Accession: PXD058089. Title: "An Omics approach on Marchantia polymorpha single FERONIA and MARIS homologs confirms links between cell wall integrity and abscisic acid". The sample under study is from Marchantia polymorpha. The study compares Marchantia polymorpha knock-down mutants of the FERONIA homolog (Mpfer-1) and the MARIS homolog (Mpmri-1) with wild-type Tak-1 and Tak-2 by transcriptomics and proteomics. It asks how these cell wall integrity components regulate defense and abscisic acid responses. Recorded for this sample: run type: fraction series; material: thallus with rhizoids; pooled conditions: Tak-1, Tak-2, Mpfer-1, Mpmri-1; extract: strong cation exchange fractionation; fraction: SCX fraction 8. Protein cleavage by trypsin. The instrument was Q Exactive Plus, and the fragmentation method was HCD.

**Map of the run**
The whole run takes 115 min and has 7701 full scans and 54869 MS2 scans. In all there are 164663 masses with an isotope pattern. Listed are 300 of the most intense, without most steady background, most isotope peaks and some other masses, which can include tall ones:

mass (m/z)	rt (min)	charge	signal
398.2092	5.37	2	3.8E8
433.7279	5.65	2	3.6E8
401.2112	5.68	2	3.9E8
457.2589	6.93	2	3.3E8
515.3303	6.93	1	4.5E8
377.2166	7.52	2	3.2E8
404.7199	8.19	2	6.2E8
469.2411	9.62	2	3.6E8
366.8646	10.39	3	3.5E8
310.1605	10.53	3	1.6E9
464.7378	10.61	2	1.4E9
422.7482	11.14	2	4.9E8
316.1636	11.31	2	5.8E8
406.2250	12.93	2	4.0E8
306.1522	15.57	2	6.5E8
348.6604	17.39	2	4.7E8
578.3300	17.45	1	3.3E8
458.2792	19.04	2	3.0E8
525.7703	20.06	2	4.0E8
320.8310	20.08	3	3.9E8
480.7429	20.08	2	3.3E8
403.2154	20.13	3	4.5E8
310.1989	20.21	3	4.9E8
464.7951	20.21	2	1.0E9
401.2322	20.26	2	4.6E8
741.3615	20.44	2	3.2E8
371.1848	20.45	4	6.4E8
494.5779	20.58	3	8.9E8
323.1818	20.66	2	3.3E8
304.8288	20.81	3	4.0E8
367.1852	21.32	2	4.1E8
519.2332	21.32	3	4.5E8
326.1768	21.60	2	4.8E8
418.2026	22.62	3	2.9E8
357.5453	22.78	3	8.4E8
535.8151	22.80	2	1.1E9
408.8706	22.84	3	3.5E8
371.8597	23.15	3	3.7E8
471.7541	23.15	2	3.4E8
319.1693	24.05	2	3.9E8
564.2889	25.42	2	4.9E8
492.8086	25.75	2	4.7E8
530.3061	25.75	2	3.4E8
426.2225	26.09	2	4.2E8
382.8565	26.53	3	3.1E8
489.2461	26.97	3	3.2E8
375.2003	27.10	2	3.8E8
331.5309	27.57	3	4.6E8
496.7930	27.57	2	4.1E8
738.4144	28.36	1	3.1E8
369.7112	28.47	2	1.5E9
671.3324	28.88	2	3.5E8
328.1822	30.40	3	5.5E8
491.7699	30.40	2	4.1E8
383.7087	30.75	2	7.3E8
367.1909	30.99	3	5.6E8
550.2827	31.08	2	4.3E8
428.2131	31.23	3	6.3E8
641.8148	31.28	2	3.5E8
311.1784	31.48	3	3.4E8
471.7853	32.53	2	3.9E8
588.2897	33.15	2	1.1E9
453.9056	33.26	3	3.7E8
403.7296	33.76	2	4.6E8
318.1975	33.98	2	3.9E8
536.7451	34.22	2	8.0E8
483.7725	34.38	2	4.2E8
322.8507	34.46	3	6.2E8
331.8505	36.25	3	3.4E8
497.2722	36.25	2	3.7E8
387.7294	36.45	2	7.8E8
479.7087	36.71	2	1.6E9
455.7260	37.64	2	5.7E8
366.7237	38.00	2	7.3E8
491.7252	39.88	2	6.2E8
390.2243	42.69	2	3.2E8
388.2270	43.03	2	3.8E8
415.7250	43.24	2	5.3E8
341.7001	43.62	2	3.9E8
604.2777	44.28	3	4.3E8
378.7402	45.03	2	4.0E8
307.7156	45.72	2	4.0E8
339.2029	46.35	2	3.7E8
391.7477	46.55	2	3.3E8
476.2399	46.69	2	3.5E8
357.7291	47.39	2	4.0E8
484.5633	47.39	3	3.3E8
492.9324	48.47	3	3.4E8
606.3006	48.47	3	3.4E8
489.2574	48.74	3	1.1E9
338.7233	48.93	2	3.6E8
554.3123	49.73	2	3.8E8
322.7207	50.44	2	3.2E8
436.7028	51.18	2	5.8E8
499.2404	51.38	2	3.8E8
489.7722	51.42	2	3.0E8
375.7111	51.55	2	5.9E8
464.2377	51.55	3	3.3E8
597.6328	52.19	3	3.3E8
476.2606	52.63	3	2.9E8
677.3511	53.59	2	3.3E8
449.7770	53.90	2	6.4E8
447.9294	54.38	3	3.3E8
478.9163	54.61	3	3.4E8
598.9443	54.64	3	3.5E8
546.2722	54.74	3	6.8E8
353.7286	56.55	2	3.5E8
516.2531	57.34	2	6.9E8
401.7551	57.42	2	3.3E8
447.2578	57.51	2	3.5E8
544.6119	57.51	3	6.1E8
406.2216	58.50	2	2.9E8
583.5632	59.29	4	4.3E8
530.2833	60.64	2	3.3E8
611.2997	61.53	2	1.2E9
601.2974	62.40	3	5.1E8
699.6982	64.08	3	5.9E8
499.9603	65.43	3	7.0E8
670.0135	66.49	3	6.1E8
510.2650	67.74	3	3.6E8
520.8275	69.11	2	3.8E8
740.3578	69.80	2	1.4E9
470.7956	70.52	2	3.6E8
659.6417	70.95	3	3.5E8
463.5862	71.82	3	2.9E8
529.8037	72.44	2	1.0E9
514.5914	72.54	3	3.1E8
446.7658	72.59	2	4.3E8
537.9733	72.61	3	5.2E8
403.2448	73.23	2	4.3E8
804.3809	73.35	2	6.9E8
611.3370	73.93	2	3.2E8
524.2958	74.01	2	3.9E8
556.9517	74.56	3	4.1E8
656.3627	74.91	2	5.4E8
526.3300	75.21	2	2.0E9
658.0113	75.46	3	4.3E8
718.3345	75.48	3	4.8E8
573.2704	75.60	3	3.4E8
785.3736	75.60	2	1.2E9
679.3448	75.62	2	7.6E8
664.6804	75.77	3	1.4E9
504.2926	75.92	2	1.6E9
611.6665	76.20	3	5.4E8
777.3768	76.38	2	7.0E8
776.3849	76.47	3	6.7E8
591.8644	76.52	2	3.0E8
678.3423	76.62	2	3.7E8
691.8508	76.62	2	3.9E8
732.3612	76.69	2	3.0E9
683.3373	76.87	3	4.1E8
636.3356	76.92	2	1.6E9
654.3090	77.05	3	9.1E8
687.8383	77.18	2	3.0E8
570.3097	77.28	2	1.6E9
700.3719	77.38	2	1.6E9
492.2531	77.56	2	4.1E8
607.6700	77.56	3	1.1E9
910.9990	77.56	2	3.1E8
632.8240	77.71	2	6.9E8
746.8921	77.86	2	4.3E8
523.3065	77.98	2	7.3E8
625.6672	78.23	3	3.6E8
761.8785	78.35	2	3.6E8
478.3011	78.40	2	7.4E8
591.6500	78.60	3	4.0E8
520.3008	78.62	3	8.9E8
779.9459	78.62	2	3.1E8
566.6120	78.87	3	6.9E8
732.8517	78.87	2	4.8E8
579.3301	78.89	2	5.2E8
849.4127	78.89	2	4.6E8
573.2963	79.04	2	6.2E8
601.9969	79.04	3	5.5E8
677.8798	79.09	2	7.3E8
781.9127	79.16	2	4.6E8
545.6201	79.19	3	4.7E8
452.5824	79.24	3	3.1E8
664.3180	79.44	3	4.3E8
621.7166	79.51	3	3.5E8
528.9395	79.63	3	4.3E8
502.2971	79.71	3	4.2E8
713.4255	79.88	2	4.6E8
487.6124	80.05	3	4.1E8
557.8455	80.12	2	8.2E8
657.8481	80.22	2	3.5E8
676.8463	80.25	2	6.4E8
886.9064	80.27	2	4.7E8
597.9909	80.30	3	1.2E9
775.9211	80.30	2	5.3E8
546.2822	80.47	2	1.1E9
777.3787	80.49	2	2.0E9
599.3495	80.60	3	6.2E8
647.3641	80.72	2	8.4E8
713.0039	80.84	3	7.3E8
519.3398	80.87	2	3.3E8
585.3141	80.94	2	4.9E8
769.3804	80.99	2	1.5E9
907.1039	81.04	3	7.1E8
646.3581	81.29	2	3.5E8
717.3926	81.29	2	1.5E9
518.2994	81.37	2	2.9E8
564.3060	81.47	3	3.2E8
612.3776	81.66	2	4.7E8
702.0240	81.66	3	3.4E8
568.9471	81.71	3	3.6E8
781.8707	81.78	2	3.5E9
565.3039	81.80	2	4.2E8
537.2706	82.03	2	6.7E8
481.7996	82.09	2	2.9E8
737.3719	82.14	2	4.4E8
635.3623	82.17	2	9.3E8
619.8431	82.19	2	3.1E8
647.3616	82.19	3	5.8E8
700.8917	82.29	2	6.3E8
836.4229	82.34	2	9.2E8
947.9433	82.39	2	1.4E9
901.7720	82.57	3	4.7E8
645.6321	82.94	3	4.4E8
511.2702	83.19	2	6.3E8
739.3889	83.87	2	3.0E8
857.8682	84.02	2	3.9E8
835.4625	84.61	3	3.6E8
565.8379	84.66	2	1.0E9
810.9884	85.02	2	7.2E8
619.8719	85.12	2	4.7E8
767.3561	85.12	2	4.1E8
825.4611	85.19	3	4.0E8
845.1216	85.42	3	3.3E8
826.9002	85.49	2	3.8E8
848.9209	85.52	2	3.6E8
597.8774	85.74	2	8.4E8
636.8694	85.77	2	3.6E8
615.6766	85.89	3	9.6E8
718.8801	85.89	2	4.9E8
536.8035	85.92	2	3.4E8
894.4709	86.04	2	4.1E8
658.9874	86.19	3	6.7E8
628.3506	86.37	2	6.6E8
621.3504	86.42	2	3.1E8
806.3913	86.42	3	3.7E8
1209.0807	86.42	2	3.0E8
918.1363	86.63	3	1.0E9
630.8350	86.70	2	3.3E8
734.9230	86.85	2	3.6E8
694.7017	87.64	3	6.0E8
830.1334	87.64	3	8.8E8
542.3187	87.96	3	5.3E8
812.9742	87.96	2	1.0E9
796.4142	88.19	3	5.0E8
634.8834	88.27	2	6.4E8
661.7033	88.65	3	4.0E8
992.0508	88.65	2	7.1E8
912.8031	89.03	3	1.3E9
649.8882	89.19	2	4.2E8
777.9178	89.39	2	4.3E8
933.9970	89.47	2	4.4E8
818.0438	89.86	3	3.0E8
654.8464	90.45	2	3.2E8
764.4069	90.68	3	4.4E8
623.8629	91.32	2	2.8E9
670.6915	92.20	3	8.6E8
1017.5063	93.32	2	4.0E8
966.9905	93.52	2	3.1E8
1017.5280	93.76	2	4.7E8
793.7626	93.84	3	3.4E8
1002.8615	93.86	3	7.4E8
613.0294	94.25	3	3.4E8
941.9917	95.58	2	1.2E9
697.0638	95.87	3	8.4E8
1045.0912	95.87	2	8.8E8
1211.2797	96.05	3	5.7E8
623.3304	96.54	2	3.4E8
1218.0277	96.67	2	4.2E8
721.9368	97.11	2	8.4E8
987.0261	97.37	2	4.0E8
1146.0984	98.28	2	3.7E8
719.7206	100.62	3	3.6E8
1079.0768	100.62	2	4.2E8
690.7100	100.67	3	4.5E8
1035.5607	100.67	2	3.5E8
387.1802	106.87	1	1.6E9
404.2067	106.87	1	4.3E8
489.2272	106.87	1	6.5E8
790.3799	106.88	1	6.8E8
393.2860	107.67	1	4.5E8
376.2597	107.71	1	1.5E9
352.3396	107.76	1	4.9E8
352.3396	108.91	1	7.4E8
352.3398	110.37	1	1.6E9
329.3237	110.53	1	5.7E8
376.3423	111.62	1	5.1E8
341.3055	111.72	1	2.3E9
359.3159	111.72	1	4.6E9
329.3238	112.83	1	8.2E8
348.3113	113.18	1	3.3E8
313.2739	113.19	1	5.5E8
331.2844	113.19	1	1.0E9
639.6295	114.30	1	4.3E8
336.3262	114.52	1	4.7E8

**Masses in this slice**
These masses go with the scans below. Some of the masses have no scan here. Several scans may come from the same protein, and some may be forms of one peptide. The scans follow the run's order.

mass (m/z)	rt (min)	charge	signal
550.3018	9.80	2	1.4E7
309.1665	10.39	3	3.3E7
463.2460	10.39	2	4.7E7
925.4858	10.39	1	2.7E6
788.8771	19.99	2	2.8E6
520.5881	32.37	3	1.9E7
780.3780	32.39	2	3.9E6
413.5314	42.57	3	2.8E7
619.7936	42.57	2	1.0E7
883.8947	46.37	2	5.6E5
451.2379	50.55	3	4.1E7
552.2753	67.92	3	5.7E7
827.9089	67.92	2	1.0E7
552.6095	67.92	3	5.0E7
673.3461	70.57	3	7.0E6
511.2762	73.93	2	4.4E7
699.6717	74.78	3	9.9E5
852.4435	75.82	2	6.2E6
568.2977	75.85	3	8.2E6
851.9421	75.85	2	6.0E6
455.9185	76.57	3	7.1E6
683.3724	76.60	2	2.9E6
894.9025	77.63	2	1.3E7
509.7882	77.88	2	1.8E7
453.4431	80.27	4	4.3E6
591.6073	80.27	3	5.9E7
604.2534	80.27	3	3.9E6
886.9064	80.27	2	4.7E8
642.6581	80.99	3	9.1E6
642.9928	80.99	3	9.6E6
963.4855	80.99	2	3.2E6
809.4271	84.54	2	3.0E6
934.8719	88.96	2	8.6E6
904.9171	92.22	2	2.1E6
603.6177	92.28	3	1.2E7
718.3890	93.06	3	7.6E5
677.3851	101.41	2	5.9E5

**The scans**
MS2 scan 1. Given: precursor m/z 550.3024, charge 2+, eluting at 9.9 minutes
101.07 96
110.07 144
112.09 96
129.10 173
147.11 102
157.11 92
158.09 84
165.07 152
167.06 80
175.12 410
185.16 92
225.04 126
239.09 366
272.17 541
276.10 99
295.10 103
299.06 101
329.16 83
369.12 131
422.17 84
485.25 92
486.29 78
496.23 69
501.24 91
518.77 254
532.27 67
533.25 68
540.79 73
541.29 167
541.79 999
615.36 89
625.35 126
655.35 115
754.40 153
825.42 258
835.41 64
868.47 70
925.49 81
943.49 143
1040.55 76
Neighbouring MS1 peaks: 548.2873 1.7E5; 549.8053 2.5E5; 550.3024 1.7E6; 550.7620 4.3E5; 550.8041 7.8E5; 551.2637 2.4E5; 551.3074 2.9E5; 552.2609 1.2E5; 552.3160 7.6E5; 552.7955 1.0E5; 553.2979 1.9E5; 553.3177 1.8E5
Marked peaks: no ion series assigned
Candidate: unidentified

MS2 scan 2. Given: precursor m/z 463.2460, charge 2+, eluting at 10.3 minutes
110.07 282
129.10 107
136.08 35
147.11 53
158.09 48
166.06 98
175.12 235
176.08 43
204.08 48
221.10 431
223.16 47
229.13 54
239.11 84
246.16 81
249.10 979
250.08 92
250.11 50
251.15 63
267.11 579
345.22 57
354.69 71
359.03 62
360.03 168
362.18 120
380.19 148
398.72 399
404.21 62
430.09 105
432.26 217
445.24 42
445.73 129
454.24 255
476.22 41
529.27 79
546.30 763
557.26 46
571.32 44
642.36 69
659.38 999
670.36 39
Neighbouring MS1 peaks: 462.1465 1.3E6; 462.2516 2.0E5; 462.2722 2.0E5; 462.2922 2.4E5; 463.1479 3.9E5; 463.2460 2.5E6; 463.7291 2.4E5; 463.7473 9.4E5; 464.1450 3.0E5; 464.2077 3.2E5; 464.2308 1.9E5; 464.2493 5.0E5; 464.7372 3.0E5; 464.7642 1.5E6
Marked peaks:
110.07  immonium H
158.09  y1-NH3
175.12  y1
223.16  internal HL-CO
229.13  y2-NH3
239.11  a2
246.16  y2
249.10  b2-H2O
251.15  internal HL
267.11  b2
345.22  y3
362.18  b3-H2O
380.19  b3
398.72  y7^2+
432.26  y4
454.24  prec-H2O^2+
476.22  b4-H2O
529.27  y5-NH3
546.30  y5
642.36  y6-NH3
659.38  y6
Candidate: EHLNSVAR
Assignment confidence: confident, 99%
Protein: Coatomer subunit beta' (Mp_3g04060, A0AAF6AX93)

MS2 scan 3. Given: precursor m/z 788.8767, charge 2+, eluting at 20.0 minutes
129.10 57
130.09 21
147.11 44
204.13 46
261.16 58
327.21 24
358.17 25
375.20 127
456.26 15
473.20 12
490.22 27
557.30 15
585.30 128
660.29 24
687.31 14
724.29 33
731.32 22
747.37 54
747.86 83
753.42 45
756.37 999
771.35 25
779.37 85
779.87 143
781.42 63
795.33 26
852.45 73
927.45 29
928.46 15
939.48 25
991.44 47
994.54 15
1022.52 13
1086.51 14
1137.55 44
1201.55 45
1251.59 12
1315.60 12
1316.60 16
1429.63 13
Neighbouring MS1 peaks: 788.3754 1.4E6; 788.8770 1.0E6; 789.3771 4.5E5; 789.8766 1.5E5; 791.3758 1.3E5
Marked peaks:
129.10  y1-H2O
130.09  y1-NH3
147.11  y1
204.13  y2
261.16  y3
327.21  b3
358.17  y4-NH3
375.20  y4
456.26  b4
473.20  y5-NH3
490.22  y5
557.30  a5
585.30  b5
660.29  y7-CH4SO
724.29  y7
756.37  prec-CH4SO^2+
779.37  prec-H2O^2+
779.87  prec-NH3^2+
781.42  b7
795.33  y8
852.45  b8
927.45  y10-CH4SO
939.48  b9
991.44  y10
1022.52  b10-CH4SO
1086.51  b10
1137.55  b11-CH4SO
1201.55  b11
1251.59  b12-CH4SO
1315.60  b12
1316.60  b12 isotope
1429.63  b14
Candidate: IGREEPVASM[Oxidation]DNGGK via the M+1 peak
Assignment confidence: confident, 99%
Protein: Coatomer subunit beta' (Mp_3g04060, A0AAF6AX93)

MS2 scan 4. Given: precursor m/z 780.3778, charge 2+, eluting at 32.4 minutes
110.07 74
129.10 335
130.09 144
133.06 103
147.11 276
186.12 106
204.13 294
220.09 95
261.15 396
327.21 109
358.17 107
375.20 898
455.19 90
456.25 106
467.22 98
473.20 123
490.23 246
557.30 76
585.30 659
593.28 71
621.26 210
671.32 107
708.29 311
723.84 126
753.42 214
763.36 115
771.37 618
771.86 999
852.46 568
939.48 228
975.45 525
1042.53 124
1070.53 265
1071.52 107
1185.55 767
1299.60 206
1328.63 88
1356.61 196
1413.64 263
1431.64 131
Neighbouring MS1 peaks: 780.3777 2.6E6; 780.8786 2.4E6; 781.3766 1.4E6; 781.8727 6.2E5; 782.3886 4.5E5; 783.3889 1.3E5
Marked peaks:
129.10  y1-H2O
130.09  y1-NH3
147.11  y1
186.12  y2-H2O
204.13  y2
261.15  y3
327.21  b3
358.17  y4-NH3
375.20  y4
456.25  b4
473.20  y5-NH3
490.23  y5
557.30  a5
585.30  b5
593.28  b11^2+
621.26  y6
708.29  y7
723.84  y14^2+
771.37  prec-H2O^2+
771.86  prec-NH3^2+
852.46  b8
939.48  b9
975.45  y10
1042.53  a10
1070.53  b10
1185.55  b11
1299.60  b12
1328.63  a13
1356.61  b13
1413.64  b14
Candidate: IGREEPVASMDNGGK
Assignment confidence: confident, 99%
Protein: Coatomer subunit beta' (Mp_3g04060, A0AAF6AX93)

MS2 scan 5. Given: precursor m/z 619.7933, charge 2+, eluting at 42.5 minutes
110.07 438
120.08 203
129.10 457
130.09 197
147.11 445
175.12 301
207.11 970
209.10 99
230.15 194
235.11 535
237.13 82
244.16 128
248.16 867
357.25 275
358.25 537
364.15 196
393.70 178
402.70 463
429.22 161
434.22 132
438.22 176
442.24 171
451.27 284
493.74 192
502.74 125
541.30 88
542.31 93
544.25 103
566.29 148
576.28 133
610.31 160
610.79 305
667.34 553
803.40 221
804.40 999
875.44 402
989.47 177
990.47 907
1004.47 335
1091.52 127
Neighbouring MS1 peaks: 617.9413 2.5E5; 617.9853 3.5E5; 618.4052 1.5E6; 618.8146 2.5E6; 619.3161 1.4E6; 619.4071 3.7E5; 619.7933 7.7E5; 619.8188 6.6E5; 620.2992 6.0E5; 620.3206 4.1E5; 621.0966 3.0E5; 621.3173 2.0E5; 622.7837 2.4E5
Marked peaks:
110.07  immonium H
120.08  immonium F
175.12  y1
207.11  a2
209.10  internal AH
235.11  b2
364.15  b3
393.70  y6-H2O^2+
402.70  y6^2+
429.22  y7-H2O^2+
438.22  y7^2+
451.27  y3
493.74  y8-H2O^2+
502.74  y8^2+
566.29  y4
576.28  y9^2+
610.79  prec-H2O^2+
667.34  y5
804.40  y6
875.44  y7
1004.47  y8
Candidate: SFEAHTDYIR
Assignment confidence: confident, 99%
Protein: Coatomer subunit beta' (Mp_3g04060, A0AAF6AX93)

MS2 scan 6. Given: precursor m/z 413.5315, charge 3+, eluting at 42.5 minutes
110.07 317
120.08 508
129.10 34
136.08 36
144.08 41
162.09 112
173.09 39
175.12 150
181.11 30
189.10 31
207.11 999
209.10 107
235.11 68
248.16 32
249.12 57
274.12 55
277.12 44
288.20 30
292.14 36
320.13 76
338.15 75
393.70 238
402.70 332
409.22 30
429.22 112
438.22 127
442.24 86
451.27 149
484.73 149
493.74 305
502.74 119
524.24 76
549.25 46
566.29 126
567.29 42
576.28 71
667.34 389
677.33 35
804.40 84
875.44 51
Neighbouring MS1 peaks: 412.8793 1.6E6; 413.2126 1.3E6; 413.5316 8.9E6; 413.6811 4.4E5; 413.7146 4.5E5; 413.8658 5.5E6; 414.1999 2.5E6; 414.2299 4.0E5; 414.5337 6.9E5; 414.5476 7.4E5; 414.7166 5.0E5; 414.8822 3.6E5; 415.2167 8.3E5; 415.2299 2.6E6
The same neutral mass as scan 5, at another charge and at about the same time. Recurring here: scan 5's y4, y5, y6, y6^2+, y7, y7^2+, y8^2+ and y9^2+.
Marked peaks:
110.07  immonium H
120.08  immonium F
136.08  immonium Y
175.12  y1
181.11  internal AH-CO
207.11  a2
209.10  internal AH
235.11  b2
249.12  internal FE-CO
277.12  internal FE
288.20  y2
320.13  internal EAH-H2O
338.15  internal EAH
393.70  y6-H2O^2+
402.70  y6^2+
429.22  y7-H2O^2+
438.22  y7^2+
451.27  y3
493.74  y8-H2O^2+
502.74  y8^2+
566.29  y4
576.28  y9^2+
667.34  y5
804.40  y6
875.44  y7
Candidate: SFEAHTDYIR
Assignment confidence: confident, 99%
Protein: Coatomer subunit beta' (Mp_3g04060, A0AAF6AX93)

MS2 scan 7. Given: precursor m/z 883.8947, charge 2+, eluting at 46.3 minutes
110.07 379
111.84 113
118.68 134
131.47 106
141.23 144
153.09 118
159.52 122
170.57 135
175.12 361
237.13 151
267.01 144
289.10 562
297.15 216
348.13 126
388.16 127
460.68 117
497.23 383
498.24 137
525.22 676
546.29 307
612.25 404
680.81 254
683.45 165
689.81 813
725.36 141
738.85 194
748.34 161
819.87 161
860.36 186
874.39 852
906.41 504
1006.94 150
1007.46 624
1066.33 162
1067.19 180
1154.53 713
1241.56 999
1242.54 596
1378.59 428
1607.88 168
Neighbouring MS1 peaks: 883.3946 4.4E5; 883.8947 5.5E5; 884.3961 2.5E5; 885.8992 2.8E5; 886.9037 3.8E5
Marked peaks:
110.07  immonium H
175.12  y1
237.13  internal VH
289.10  b3
388.16  b4
497.23  a5
525.22  b5
546.29  y4
612.25  b6
680.81  y12-H2O^2+
689.81  y12^2+
748.34  y6
860.36  b8
874.39  prec-H2O^2+
906.41  y8
1007.46  y9
1154.53  y10
1241.56  y11
Candidate: AGC[Carbamidomethyl]VHSFTGTSDELER via the M+1 peak
Assignment confidence: confident, 99%
Protein: TatD related DNase (AXG93_3457s1270, A0A176VZH3)

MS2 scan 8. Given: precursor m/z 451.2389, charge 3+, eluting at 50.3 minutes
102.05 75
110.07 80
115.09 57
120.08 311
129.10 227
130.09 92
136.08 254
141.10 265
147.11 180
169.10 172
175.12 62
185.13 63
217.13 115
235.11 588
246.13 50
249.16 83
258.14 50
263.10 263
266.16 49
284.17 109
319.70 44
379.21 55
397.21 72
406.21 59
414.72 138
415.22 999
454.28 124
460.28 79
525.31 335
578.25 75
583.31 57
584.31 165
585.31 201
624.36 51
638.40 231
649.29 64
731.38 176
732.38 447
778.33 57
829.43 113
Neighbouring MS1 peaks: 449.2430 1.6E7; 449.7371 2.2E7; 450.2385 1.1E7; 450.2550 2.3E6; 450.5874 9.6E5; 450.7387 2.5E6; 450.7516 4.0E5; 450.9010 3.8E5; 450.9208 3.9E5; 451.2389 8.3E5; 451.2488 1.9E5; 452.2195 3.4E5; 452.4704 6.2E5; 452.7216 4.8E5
Marked peaks:
102.05  a1
129.10  y1-H2O
130.09  y1-NH3
136.08  immonium Y
147.11  y1
258.14  y2-H2O
460.28  y4
578.25  b4
649.29  b5
778.33  b6
Candidate: ERYEAELALEK via the M+1 peak
Assignment confidence: probable, 85%
Other candidates: something unlisted [unlikely, 15%]
Protein: RWD domain-containing protein (AXG93_1504s1000, A0A176VN29)

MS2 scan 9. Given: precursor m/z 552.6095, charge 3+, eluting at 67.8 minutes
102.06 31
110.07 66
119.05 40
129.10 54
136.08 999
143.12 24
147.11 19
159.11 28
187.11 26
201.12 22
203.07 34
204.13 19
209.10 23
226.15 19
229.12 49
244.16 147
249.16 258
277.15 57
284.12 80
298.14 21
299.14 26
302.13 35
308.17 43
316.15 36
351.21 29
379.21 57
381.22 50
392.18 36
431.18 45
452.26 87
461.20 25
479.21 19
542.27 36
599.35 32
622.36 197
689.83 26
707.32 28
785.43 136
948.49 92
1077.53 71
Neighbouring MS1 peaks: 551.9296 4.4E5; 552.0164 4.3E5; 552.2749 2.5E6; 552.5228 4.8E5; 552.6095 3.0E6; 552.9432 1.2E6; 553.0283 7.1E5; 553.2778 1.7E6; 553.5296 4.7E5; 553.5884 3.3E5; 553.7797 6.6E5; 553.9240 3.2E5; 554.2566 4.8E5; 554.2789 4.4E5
Marked peaks:
102.06  immonium E
110.07  immonium H
129.10  y1-H2O
136.08  immonium Y
147.11  y1
159.11  internal SV-CO
187.11  internal SV
201.12  internal LD-CO
203.07  internal DS
209.10  internal AH
226.15  y2-H2O
229.12  internal LD
244.16  y2
249.16  a2
277.15  b2
284.12  internal DSV-H2O
298.14  internal LDS-H2O
302.13  internal DSV
308.17  internal VAH
316.15  internal LDS
379.21  internal AVAH
381.22  y3
392.18  b3
431.18  internal DSVE
452.26  y4
461.20  b4-H2O
479.21  b4
622.36  y6
689.83  y12^2+
707.32  b6
785.43  y7
948.49  y8
1077.53  y9
Candidate: YLDSVEYYAVAHPK via the M+1 peak
Assignment confidence: confident, 99%
Protein: NAD(P)H-quinone oxidoreductase subunit O, chloroplastic (Mp_4g21490, A0AAF6BCB4)

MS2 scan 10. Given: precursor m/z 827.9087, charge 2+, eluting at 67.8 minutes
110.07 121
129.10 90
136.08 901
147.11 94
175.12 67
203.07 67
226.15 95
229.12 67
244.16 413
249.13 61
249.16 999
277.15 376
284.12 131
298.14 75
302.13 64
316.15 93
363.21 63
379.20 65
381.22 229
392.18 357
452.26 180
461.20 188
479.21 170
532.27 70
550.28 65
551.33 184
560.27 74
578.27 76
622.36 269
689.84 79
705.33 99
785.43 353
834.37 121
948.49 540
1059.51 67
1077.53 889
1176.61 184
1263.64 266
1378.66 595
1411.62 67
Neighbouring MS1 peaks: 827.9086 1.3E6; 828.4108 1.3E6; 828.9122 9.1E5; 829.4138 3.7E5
Marked peaks:
110.07  immonium H
129.10  y1-H2O
136.08  immonium Y
147.11  y1
203.07  internal DS
226.15  y2-H2O
229.12  internal LD
244.16  y2
249.16  a2
277.15  b2
284.12  internal DSV-H2O
298.14  internal LDS-H2O
302.13  internal DSV
316.15  internal LDS
363.21  y3-H2O
381.22  y3
392.18  b3
452.26  y4
461.20  b4-H2O
479.21  b4
550.28  a5
551.33  y5
560.27  b5-H2O
578.27  b5
622.36  y6
689.84  y12^2+
785.43  y7
948.49  y8
1077.53  y9
1176.61  y10
1263.64  y11
1378.66  y12
Candidate: YLDSVEYYAVAHPK
Assignment confidence: confident, 99%
Protein: NAD(P)H-quinone oxidoreductase subunit O, chloroplastic (Mp_4g21490, A0AAF6BCB4)

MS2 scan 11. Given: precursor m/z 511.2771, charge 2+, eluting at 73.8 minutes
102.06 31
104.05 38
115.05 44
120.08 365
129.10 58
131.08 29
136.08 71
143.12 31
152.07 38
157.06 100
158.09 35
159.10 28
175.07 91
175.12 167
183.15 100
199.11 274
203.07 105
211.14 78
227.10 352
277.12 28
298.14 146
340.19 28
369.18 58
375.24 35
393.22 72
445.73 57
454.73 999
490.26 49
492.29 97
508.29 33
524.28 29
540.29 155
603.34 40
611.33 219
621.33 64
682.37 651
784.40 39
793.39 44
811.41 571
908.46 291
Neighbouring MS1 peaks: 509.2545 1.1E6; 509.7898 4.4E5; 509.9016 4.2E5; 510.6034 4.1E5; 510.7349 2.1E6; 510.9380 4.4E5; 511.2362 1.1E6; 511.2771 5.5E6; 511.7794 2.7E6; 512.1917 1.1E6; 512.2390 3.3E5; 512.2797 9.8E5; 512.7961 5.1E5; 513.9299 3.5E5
Marked peaks:
102.06  immonium E
120.08  immonium F
158.09  y1-NH3
175.12  y1
183.15  a2
199.11  internal PE-CO
211.14  b2
227.10  internal PE
298.14  internal PEA
340.19  b3
369.18  internal PEAA
393.22  y3
445.73  y8-H2O^2+
454.73  y8^2+
540.29  y4
611.33  y5
682.37  y6
793.39  y7-H2O
811.41  y7
908.46  y8
Candidate: IPEAAFFAR
Assignment confidence: confident, 99%
Protein: Coatomer subunit beta' (Mp_3g04060, A0AAF6AX93)

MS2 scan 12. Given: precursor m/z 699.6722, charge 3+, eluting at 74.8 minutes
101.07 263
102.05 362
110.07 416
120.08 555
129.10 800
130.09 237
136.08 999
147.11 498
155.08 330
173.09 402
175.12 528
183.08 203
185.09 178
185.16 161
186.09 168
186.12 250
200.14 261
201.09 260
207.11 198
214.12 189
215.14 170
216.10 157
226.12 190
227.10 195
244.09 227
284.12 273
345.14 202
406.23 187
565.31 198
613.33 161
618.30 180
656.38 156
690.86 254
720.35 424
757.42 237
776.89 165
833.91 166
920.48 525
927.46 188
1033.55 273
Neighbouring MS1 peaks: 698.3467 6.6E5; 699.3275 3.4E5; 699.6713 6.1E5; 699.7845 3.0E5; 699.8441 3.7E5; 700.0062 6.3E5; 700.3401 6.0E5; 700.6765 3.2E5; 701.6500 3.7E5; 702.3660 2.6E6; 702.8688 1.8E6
Marked peaks:
102.05  a1
110.07  immonium H
129.10  y1-H2O
130.09  y1-NH3
136.08  immonium Y
147.11  y1
173.09  a2
183.08  b2-H2O
200.14  y2-H2O
201.09  b2
215.14  internal TL
216.10  internal EN-CO
244.09  internal EN
284.12  b3-H2O
345.14  internal TEN
406.23  y4
720.35  y13^2+
757.42  y7
776.89  y14^2+
833.91  y15^2+
920.48  y8
1033.55  y9
Candidate: EATENLGM[Oxidation]AMIYTLHTSAK
Assignment confidence: possible, 55%
Other candidates: EATENLGMAM[Oxidation]IYTLHTSAK [possible, 45%]
Protein: RWD domain-containing protein (AXG93_1504s1000, A0A176VN29)

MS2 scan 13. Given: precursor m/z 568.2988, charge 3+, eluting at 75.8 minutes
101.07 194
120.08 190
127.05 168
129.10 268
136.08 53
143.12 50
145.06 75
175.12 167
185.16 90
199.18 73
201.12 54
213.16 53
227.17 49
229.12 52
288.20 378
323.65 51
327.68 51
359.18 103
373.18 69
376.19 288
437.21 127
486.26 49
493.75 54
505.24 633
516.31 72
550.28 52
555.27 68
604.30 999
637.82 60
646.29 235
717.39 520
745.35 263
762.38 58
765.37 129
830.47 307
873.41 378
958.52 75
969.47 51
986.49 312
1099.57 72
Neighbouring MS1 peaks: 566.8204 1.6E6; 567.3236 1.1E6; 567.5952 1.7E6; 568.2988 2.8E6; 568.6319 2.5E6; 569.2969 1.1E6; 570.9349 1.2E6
Marked peaks:
101.07  immonium Q
175.12  y1
185.16  internal LV-CO
199.18  internal LL-CO
201.12  internal VE-CO
213.16  internal LV
227.17  internal LL
229.12  internal VE
323.65  b5^2+
373.18  b6^2+
376.19  y3
437.21  b7^2+
486.26  b4
493.75  b8^2+
505.24  y4
604.30  y5
646.29  b5
717.39  y6
745.35  b6
830.47  y7
873.41  b7
958.52  y8
969.47  b8-NH3
986.49  b8
1099.57  b9
Candidate: KLEDC[Carbamidomethyl]VQLLVESNR
Assignment confidence: confident, 99%
Protein: Coatomer subunit beta' (Mp_3g04060, A0AAF6AX93)

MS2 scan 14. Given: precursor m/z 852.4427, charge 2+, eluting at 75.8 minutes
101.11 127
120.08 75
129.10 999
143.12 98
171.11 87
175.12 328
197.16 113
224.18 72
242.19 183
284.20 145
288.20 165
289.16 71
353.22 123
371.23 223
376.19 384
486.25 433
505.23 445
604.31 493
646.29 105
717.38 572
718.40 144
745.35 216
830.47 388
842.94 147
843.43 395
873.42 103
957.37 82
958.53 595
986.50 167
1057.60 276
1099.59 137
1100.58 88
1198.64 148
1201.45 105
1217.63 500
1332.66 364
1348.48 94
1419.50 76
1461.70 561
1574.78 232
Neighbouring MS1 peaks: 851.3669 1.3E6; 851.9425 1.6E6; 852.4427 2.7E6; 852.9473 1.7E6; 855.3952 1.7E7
Marked peaks:
101.11  a1
175.12  y1
224.18  b2-H2O
242.19  b2
289.16  y2
353.22  b3-H2O
371.23  b3
376.19  y3
486.25  b4
505.23  y4
604.31  y5
646.29  b5
717.38  y6
745.35  b6
830.47  y7
842.94  prec-H2O^2+
843.43  prec-NH3^2+
873.42  b7
958.53  y8
986.50  b8
1057.60  y9
1099.59  b9
1198.64  b10
1217.63  y10
1332.66  y11
1461.70  y12
1574.78  y13
Candidate: KLEDC[Carbamidomethyl]VQLLVESNR via the M+1 peak
Assignment confidence: confident, 99%
Protein: Coatomer subunit beta' (Mp_3g04060, A0AAF6AX93)

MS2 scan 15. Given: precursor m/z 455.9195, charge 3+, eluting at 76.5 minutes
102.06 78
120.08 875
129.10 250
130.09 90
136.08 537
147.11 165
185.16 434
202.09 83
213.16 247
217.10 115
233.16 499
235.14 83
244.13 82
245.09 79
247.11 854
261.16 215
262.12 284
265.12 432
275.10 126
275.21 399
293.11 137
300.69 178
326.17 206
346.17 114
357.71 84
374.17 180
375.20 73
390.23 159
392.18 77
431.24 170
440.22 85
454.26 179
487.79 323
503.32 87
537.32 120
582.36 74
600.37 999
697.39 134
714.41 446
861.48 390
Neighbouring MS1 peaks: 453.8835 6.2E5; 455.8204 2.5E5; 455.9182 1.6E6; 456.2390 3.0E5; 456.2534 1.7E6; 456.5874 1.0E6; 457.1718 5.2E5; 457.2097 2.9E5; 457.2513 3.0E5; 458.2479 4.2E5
Marked peaks:
102.06  a1
120.08  immonium F
129.10  y1-H2O
130.09  y1-NH3
136.08  immonium Y
147.11  y1
185.16  internal VL-CO
213.16  internal VL
233.16  internal LF-CO
244.13  internal DK
261.16  internal LF
262.12  internal FN
265.12  a2
275.10  b2-H2O
275.21  y2
293.11  b2
300.69  y5^2+
326.17  internal PLD
357.71  y6^2+
374.17  b3-H2O
375.20  internal LFN
390.23  y3
392.18  b3
431.24  y7^2+
440.22  internal NPLD
454.26  internal PLDK
487.79  y8^2+
503.32  y4
537.32  y9^2+
582.36  y5-H2O
600.37  y5
697.39  y6-NH3
714.41  y6
861.48  y7
Candidate: EYVLFNPLDKK
Assignment confidence: confident, 99%
Protein: WD repeat-containing protein 75 second beta-propeller domain-containing protein (AXG93_3678s1020, A0A176W9P8)

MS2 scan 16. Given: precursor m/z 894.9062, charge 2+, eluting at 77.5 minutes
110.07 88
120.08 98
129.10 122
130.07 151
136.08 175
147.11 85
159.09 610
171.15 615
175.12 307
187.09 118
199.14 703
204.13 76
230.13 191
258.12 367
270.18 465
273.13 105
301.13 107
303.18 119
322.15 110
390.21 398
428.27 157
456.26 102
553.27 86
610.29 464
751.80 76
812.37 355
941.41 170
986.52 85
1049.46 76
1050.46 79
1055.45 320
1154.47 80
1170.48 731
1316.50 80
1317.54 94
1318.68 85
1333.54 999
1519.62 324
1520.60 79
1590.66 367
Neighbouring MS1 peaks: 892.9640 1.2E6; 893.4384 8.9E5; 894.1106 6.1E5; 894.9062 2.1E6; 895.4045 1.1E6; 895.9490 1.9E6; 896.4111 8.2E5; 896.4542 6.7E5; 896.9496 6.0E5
Marked peaks:
136.08  immonium Y
159.09  immonium W
171.15  a2
175.12  y1
199.14  b2
230.13  internal AW-CO
258.12  internal AW
270.18  b3
303.18  y2
390.21  y3
428.27  a4
456.26  b4
553.27  y4
610.29  y5
751.80  y11-NH3^2+
812.37  y6
941.41  y7
1055.45  y8
1170.48  y9
1333.54  y10
1519.62  y11
1590.66  y12
Candidate: VVAWYDNEW[Oxidation]GYSQR
Assignment confidence: probable, 90%
Protein: Glyceraldehyde-3-phosphate dehydrogenase (AXG93_4577s1050, A0A176W4W7)

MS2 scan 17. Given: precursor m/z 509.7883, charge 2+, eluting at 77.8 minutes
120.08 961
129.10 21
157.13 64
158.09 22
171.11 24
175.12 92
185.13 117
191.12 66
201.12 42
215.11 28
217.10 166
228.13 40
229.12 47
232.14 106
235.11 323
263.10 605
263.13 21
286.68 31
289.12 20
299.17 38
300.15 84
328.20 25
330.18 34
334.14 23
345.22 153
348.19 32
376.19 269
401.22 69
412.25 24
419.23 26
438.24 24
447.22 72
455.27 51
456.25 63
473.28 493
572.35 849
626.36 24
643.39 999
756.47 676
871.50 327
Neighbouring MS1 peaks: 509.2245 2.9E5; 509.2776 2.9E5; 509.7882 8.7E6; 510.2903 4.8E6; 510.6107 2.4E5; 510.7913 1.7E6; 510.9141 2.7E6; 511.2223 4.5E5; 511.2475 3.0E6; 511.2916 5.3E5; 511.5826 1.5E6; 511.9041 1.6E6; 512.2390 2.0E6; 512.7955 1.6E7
Marked peaks:
120.08  immonium F
157.13  internal LA-CO
158.09  y1-NH3
171.11  internal AV
175.12  y1
185.13  internal LA
201.12  internal DL-CO
215.11  y2-NH3
228.13  internal VQ
229.12  internal DL
232.14  y2
235.11  a2
263.10  b2
286.68  y5^2+
299.17  internal AVQ
300.15  internal DLA
328.20  y3-NH3
345.22  y3
348.19  a3
376.19  b3
412.25  internal LAVQ
419.23  a4
447.22  b4
455.27  y4-H2O
456.25  y4-NH3
473.28  y4
572.35  y5
626.36  y6-NH3
643.39  y6
756.47  y7
871.50  y8
Candidate: FDLAVQLGR
Assignment confidence: confident, 99%
Protein: Coatomer subunit beta' (Mp_3g04060, A0AAF6AX93)

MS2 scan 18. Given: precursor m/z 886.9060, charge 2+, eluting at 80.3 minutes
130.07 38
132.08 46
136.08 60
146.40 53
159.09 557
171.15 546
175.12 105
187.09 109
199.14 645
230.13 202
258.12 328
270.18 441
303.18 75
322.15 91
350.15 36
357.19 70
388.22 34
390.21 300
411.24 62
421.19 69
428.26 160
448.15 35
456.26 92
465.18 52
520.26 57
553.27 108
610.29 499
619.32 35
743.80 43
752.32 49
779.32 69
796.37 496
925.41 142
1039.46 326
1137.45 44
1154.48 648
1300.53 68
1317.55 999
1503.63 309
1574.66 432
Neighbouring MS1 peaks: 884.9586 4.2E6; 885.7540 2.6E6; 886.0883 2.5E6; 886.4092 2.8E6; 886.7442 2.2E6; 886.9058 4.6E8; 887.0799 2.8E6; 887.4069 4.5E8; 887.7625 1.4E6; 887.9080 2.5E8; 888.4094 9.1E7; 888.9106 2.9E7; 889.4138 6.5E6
Compared with scan 16, this peptide measures about 16.00 Da lighter. The peaks in common include scan 16's b2, b3, b4, y1, y2, y3, y4 and y5. Shifted by that mass: scan 16's y6 to 796.37, y7 to 925.41, y8 to 1039.46, y9 to 1154.48, y10 to 1317.55.
Marked peaks:
136.08  immonium Y
159.09  immonium W
171.15  a2
175.12  y1
199.14  b2
230.13  internal AW-CO
258.12  internal AW
270.18  b3
303.18  y2
322.15  internal WY-CO
350.15  internal WY
357.19  internal VAW
390.21  y3
421.19  internal AWY
428.26  a4
456.26  b4
465.18  internal WYD
520.26  internal VAWY
553.27  y4
610.29  y5
619.32  b5
743.80  y11-NH3^2+
752.32  y11^2+
779.32  y12-NH3^2+
796.37  y6
925.41  y7
1039.46  y8
1137.45  y9-NH3
1154.48  y9
1300.53  y10-NH3
1317.55  y10
1503.63  y11
1574.66  y12
Candidate: VVAWYDNEWGYSQR
Assignment confidence: confident, 99%
Protein: Glyceraldehyde-3-phosphate dehydrogenase (AXG93_4577s1050, A0A176W4W7)

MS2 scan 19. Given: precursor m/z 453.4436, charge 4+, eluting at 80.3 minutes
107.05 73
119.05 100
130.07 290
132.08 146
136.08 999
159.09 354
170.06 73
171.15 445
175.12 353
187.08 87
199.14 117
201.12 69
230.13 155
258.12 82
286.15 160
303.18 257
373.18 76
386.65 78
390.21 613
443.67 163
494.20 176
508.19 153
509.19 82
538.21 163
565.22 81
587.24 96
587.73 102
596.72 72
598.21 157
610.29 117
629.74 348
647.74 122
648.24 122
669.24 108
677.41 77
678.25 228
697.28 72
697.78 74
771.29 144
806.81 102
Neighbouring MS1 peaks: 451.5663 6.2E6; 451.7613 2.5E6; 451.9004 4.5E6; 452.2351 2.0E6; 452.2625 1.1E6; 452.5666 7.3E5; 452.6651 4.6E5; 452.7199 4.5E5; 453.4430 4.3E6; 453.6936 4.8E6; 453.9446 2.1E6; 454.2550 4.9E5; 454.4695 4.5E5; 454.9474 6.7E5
Compared with scan 18, the neutral mass is about 37.95 Da heavier. Recurring here: that scan's b2, y1, y2, y3 and y5. Shifted by that mass, divided by the ion's charge: that scan's y11^2+ to 771.29.
Marked peaks:
136.08  immonium Y
159.09  immonium W
171.15  a2
175.12  y1
199.14  b2
230.13  internal AW-CO
258.12  internal AW
286.15  y2-NH3
303.18  y2
373.18  y3-NH3
390.21  y3
596.72  y9^2+
610.29  y5
669.24  y10-H2O^2+
678.25  y10^2+
771.29  y11^2+
806.81  y12^2+
Candidate: VVAWYDNEWGYSQR, carrying a calcium ion in place of two protons (+37.947 Da) at an undetermined site
Assignment confidence: probable, 90%
Protein: Glyceraldehyde-3-phosphate dehydrogenase (AXG93_4577s1050, A0A176W4W7)

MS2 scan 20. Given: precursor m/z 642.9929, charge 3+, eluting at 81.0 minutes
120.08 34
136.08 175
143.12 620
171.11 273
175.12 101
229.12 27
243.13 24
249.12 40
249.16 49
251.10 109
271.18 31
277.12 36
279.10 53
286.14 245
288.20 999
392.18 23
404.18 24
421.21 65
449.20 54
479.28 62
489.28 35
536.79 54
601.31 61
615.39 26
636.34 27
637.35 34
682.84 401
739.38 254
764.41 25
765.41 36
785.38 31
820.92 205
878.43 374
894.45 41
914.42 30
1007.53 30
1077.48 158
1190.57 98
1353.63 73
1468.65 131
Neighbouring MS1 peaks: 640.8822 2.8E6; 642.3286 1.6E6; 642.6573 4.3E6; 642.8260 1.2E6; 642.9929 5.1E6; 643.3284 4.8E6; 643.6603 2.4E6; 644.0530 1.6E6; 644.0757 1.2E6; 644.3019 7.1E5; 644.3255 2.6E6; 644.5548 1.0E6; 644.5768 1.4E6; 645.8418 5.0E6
Marked peaks:
136.08  immonium Y
143.12  a2
171.11  b2
175.12  y1
229.12  internal LD
251.10  internal DY-CO
271.18  y2-NH3
279.10  internal DY
286.14  b3
288.20  y2
392.18  internal LDY
421.21  a4
449.20  b4
479.28  y8^2+
536.79  y9^2+
601.31  y10^2+
615.39  y5
682.84  y11^2+
739.38  y12^2+
820.92  y13^2+
878.43  y14^2+
Candidate: GLDYIYEDRGEVLDIR via the M+1 peak
Assignment confidence: confident, 99%
Protein: NAD(P)H-quinone oxidoreductase subunit O, chloroplastic (Mp_4g21490, A0AAF6BCB4)

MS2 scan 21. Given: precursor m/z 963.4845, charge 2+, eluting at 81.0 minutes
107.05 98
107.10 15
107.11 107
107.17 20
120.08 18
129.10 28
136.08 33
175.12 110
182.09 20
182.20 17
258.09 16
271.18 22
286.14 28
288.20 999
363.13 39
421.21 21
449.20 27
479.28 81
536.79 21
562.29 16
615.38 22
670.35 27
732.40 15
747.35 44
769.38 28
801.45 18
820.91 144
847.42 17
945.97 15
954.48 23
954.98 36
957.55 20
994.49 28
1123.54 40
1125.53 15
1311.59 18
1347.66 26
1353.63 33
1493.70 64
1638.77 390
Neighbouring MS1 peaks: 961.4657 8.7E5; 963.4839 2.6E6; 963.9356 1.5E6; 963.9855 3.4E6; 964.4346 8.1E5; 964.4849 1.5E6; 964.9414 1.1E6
Marked peaks:
136.08  immonium Y
175.12  y1
271.18  y2-NH3
286.14  b3
288.20  y2
421.21  a4
449.20  b4
479.28  y8^2+
536.79  y9^2+
562.29  b5
615.38  y5
801.45  y7
820.91  y13^2+
954.48  prec-H2O^2+
954.98  prec-NH3^2+
957.55  y8
1125.53  b9
1311.59  b11
1347.66  y11-NH3
1638.77  b14
Candidate: GLDYIYEDRGEVLDIR
Assignment confidence: confident, 99%
Protein: NAD(P)H-quinone oxidoreductase subunit O, chloroplastic (Mp_4g21490, A0AAF6BCB4)

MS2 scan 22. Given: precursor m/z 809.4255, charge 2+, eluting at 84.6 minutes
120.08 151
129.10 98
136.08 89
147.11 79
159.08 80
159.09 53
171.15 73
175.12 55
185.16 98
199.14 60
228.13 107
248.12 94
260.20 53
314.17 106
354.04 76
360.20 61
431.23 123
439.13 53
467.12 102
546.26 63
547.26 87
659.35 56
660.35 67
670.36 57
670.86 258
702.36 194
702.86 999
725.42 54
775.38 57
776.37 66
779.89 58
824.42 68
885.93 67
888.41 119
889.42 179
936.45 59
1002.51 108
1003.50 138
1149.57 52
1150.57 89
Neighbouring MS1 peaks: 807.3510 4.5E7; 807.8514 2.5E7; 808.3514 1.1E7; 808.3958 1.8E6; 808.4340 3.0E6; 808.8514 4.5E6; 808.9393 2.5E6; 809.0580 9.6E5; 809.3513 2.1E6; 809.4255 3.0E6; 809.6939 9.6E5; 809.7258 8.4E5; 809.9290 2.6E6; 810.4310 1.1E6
Marked peaks:
159.09  immonium W
171.15  a2
199.14  b2
248.12  y3
314.17  b3
725.42  b7
776.37  y7-H2O
Candidate: VVDLANLVAEKW[Dioxidation]TGA
Assignment confidence: unlikely, 35%
Other candidates: something unlisted [likely, 65%]
Protein: Glyceraldehyde-3-phosphate dehydrogenase (AXG93_4577s1050, A0A176W4W7), if the peptide is right

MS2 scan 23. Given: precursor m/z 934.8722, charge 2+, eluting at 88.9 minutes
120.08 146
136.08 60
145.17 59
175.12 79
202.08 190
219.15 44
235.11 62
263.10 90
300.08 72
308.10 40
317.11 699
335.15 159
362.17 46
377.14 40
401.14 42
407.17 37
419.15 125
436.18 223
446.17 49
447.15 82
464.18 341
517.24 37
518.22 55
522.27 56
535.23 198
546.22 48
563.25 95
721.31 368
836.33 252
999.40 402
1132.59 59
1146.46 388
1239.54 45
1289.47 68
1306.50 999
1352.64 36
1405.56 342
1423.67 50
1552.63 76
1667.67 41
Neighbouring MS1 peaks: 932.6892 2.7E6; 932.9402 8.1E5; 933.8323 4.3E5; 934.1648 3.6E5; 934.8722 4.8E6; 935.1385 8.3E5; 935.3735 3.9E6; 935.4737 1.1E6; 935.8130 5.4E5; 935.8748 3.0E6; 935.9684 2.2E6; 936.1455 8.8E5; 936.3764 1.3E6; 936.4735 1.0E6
Marked peaks:
120.08  immonium F
136.08  immonium Y
175.12  y1
202.08  b2
235.11  internal DF-CO
263.10  internal DF
300.08  b3-NH3
308.10  internal C[Carbamidomethyl]F
317.11  b3
335.15  y2
362.17  internal DFV
377.14  internal NDF
407.17  internal FVC[Carbamidomethyl]
436.18  a4
446.17  b4-H2O
447.15  b4-NH3
464.18  b4
535.23  y4
546.22  b5-NH3
563.25  b5
721.31  y5
836.33  y6
999.40  y7
1146.46  y8
1289.47  y9-NH3
1306.50  y9
1552.63  y11
1667.67  y12
Candidate: SNDFVC[Carbamidomethyl]FYDWAEC[Carbamidomethyl]R
Assignment confidence: confident, 99%
Protein: Coatomer subunit beta' (Mp_3g04060, A0AAF6AX93)

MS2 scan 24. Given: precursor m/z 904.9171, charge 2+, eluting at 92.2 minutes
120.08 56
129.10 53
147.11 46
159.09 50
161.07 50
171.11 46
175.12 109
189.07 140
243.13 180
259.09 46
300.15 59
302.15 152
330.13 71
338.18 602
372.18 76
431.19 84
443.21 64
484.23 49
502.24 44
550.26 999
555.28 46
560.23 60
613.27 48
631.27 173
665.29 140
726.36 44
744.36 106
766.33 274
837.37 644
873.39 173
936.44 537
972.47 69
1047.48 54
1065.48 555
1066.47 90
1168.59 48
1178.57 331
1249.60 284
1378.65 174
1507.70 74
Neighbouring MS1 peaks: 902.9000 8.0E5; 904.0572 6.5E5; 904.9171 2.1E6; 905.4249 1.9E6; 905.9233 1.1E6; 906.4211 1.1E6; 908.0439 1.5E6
Marked peaks:
161.07  a2
171.11  internal VA
175.12  y1
189.07  b2
243.13  internal LE
259.09  internal EE
300.15  internal EVA
302.15  b3
330.13  internal EEA
338.18  y2
372.18  internal LEE
431.19  b4
443.21  internal LEEA
550.26  y4
560.23  b5
613.27  b6-H2O
631.27  b6
665.29  y5
744.36  b7
766.33  y6
837.37  y7
936.44  y8
972.47  b9
1065.48  y9
1178.57  y10
1249.60  y11
1378.65  y12
1507.70  y13
Candidate: GMLEEALEVATDPDYR
Assignment confidence: probable, 90%
Protein: Coatomer subunit beta' (Mp_3g04060, A0AAF6AX93)

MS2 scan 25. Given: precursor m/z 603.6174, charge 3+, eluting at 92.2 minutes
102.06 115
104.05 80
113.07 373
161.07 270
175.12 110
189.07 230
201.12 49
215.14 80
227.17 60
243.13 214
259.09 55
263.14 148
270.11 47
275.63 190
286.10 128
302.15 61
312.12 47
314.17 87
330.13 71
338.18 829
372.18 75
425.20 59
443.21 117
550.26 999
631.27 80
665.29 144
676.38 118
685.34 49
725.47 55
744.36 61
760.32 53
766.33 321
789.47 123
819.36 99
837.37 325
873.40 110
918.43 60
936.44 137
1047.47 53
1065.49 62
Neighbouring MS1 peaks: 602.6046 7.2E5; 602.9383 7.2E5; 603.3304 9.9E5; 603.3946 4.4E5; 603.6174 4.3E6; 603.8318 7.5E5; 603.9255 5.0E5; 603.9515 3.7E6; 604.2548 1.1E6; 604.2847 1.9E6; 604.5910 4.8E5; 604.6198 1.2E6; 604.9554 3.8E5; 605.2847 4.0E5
Same neutral mass as scan 24, at another charge and at about the same time. Shared peaks include that scan's y1, y2, y4, y5, y6, y7, y8 and y9.
Marked peaks:
102.06  immonium E
104.05  immonium M
161.07  a2
175.12  y1
189.07  b2
215.14  internal LE-CO
243.13  internal LE
259.09  internal EE
275.63  y4^2+
302.15  b3
312.12  internal EEA-H2O
314.17  internal EAL
330.13  internal EEA
338.18  y2
372.18  internal LEE
443.21  internal LEEA
550.26  y4
631.27  b6
665.29  y5
744.36  b7
766.33  y6
819.36  y7-H2O
837.37  y7
873.40  b8
918.43  y8-H2O
936.44  y8
1047.47  y9-H2O
1065.49  y9
Candidate: GMLEEALEVATDPDYR
Assignment confidence: confident, 99%
Protein: Coatomer subunit beta' (Mp_3g04060, A0AAF6AX93)

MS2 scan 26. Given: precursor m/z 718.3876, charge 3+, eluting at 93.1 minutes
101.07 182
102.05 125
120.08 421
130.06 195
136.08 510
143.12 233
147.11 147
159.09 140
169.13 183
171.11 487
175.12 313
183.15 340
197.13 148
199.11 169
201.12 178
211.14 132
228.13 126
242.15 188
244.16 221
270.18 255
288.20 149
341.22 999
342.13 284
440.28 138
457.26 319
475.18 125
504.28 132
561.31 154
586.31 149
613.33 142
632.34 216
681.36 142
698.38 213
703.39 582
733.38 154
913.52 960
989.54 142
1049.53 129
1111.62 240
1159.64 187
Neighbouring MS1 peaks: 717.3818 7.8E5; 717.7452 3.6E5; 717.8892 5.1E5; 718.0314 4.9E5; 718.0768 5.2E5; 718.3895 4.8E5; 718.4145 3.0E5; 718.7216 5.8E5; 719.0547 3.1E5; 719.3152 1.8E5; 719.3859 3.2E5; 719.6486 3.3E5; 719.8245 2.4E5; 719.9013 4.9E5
Marked peaks:
102.05  immonium E
120.08  immonium F
143.12  a2
159.09  immonium W
171.11  b2
175.12  y1
183.15  internal PI-CO
199.11  internal PT
201.12  internal SI
211.14  internal PI
270.18  b3
288.20  y2
341.22  b4
342.13  internal PED
440.28  b5
457.26  y8^2+
561.31  y4
632.34  y5
703.39  y6
913.52  y8
1111.62  y10
Candidate: AVVAVFNPEDPTPIAAWSIR
Assignment confidence: confident, 99%
Protein: WD repeat-containing protein 75 second beta-propeller domain-containing protein (AXG93_3678s1020, A0A176W9P8)

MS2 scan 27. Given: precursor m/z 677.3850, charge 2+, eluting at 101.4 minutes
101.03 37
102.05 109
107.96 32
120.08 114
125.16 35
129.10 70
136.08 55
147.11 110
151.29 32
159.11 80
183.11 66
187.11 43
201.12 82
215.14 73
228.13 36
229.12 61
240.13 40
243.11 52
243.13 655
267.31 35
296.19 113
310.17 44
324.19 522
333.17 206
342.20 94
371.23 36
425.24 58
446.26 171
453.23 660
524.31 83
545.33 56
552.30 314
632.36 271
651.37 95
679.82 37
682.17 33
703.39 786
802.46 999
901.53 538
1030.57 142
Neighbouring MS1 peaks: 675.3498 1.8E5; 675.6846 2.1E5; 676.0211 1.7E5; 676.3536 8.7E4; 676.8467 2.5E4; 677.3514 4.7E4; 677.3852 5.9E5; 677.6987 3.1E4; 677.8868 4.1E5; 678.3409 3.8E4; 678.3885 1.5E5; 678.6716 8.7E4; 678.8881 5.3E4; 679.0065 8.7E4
Marked peaks:
102.05  immonium E
129.10  y1-H2O
147.11  y1
159.11  internal SV-CO
183.11  a2
187.11  internal SV
201.12  internal EV-CO
215.14  internal LE-CO
229.12  internal EV
243.13  internal LE
296.19  a3
324.19  b3
333.17  y3
342.20  internal VLE
425.24  a4
446.26  y4
453.23  b4
524.31  a5
545.33  y5
552.30  b5
632.36  y6
651.37  b6
703.39  y7
802.46  y8
901.53  y9
1030.57  y10
Candidate: [Gln->pyro-Glu]-QVLEVVASVLGEK
Assignment confidence: confident, 99%
Protein: TatD related DNase (AXG93_3457s1270, A0A176VZH3)

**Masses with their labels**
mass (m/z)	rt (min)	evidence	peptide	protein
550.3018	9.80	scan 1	unassigned	-
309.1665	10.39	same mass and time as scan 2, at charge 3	EHLNSVAR	Coatomer subunit beta' (A0AAF6AX93)
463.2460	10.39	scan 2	EHLNSVAR	Coatomer subunit beta' (A0AAF6AX93)
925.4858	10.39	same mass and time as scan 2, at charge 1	EHLNSVAR	Coatomer subunit beta' (A0AAF6AX93)
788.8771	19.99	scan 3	IGREEPVASM[Oxidation]DNGGK via the M+1 peak	Coatomer subunit beta' (A0AAF6AX93)
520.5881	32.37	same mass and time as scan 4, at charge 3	IGREEPVASMDNGGK	Coatomer subunit beta' (A0AAF6AX93)
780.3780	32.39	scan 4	IGREEPVASMDNGGK	Coatomer subunit beta' (A0AAF6AX93)
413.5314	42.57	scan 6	SFEAHTDYIR	Coatomer subunit beta' (A0AAF6AX93)
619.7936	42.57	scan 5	SFEAHTDYIR	Coatomer subunit beta' (A0AAF6AX93)
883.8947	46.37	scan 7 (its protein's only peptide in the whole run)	AGC[Carbamidomethyl]VHSFTGTSDELER via the M+1 peak	TatD related DNase (A0A176VZH3) (rests on one peptide)
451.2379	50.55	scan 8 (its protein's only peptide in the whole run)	ERYEAELALEK via the M+1 peak	RWD domain-containing protein (A0A176VN29) (rests on one peptide)
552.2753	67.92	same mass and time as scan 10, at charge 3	YLDSVEYYAVAHPK	NAD(P)H-quinone oxidoreductase subunit O, chloroplastic (A0AAF6BCB4)
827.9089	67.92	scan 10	YLDSVEYYAVAHPK	NAD(P)H-quinone oxidoreductase subunit O, chloroplastic (A0AAF6BCB4)
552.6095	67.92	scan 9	YLDSVEYYAVAHPK via the M+1 peak	NAD(P)H-quinone oxidoreductase subunit O, chloroplastic (A0AAF6BCB4)
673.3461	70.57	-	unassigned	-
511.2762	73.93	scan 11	IPEAAFFAR	Coatomer subunit beta' (A0AAF6AX93)
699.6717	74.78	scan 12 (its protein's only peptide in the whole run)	EATENLGM[Oxidation]AMIYTLHTSAK (site uncertain)	RWD domain-containing protein (A0A176VN29) (rests on one peptide)
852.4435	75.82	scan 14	KLEDC[Carbamidomethyl]VQLLVESNR via the M+1 peak	Coatomer subunit beta' (A0AAF6AX93)
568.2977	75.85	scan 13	KLEDC[Carbamidomethyl]VQLLVESNR	Coatomer subunit beta' (A0AAF6AX93)
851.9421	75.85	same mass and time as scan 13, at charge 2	KLEDC[Carbamidomethyl]VQLLVESNR	Coatomer subunit beta' (A0AAF6AX93)
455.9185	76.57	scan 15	EYVLFNPLDKK	WD repeat-containing protein 75 second beta-propeller domain-containing protein (A0A176W9P8)
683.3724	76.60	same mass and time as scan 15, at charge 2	EYVLFNPLDKK	WD repeat-containing protein 75 second beta-propeller domain-containing protein (A0A176W9P8)
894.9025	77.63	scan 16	VVAWYDNEW[Oxidation]GYSQR	Glyceraldehyde-3-phosphate dehydrogenase (A0A176W4W7)
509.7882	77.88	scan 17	FDLAVQLGR	Coatomer subunit beta' (A0AAF6AX93)
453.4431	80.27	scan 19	VVAWYDNEWGYSQR and a calcium ion in place of two protons (+37.947 Da), position not fixed by the fragments	Glyceraldehyde-3-phosphate dehydrogenase (A0A176W4W7)
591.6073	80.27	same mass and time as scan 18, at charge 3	VVAWYDNEWGYSQR	Glyceraldehyde-3-phosphate dehydrogenase (A0A176W4W7)
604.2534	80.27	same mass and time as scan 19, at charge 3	VVAWYDNEWGYSQR with a calcium ion in place of two protons (+37.947 Da) (unlocalised)	Glyceraldehyde-3-phosphate dehydrogenase (A0A176W4W7)
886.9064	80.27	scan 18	VVAWYDNEWGYSQR	Glyceraldehyde-3-phosphate dehydrogenase (A0A176W4W7)
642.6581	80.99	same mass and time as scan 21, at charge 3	GLDYIYEDRGEVLDIR	NAD(P)H-quinone oxidoreductase subunit O, chloroplastic (A0AAF6BCB4)
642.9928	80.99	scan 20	GLDYIYEDRGEVLDIR via the M+1 peak	NAD(P)H-quinone oxidoreductase subunit O, chloroplastic (A0AAF6BCB4)
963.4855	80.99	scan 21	GLDYIYEDRGEVLDIR	NAD(P)H-quinone oxidoreductase subunit O, chloroplastic (A0AAF6BCB4)
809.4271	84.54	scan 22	VVDLANLVAEKW[Dioxidation]TGA (only a guess)	Glyceraldehyde-3-phosphate dehydrogenase (A0A176W4W7), if the peptide is right
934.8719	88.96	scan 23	SNDFVC[Carbamidomethyl]FYDWAEC[Carbamidomethyl]R	Coatomer subunit beta' (A0AAF6AX93)
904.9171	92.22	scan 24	GMLEEALEVATDPDYR	Coatomer subunit beta' (A0AAF6AX93)
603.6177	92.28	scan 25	GMLEEALEVATDPDYR	Coatomer subunit beta' (A0AAF6AX93)
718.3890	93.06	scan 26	AVVAVFNPEDPTPIAAWSIR	WD repeat-containing protein 75 second beta-propeller domain-containing protein (A0A176W9P8)
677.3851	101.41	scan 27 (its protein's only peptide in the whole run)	[Gln->pyro-Glu]-QVLEVVASVLGEK	TatD related DNase (A0A176VZH3) (rests on one peptide)

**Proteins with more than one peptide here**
- Scans 2, 3, 4, 5, 6, 11, 13, 14, 17, 23, 24 and 25: 8 peptides of Coatomer subunit beta' (Mp_3g04060, A0AAF6AX93). These scans cover residues 94-103, 299-313, 444-457, 617-624, 630-654 and 738-760 of its 916 residues.
- Scans 7 and 27: 2 peptides of TatD related DNase (AXG93_3457s1270, A0A176VZH3). These scans cover residues 182-197 and 280-292 of its 330 residues.
- Scans 8 and 12: 2 peptides of RWD domain-containing protein (AXG93_1504s1000, A0A176VN29). These scans cover residues 101-119 and 164-174 of its 266 residues.
- Scans 9, 10, 20 and 21: 2 peptides of NAD(P)H-quinone oxidoreductase subunit O, chloroplastic (Mp_4g21490, A0AAF6BCB4). These scans cover residues 97-110 and 114-129 of its 167 residues.
- Scans 15 and 26: 2 peptides of WD repeat-containing protein 75 second beta-propeller domain-containing protein (AXG93_3678s1020, A0A176W9P8). These scans cover residues 684-703 and 745-755 of its 855 residues.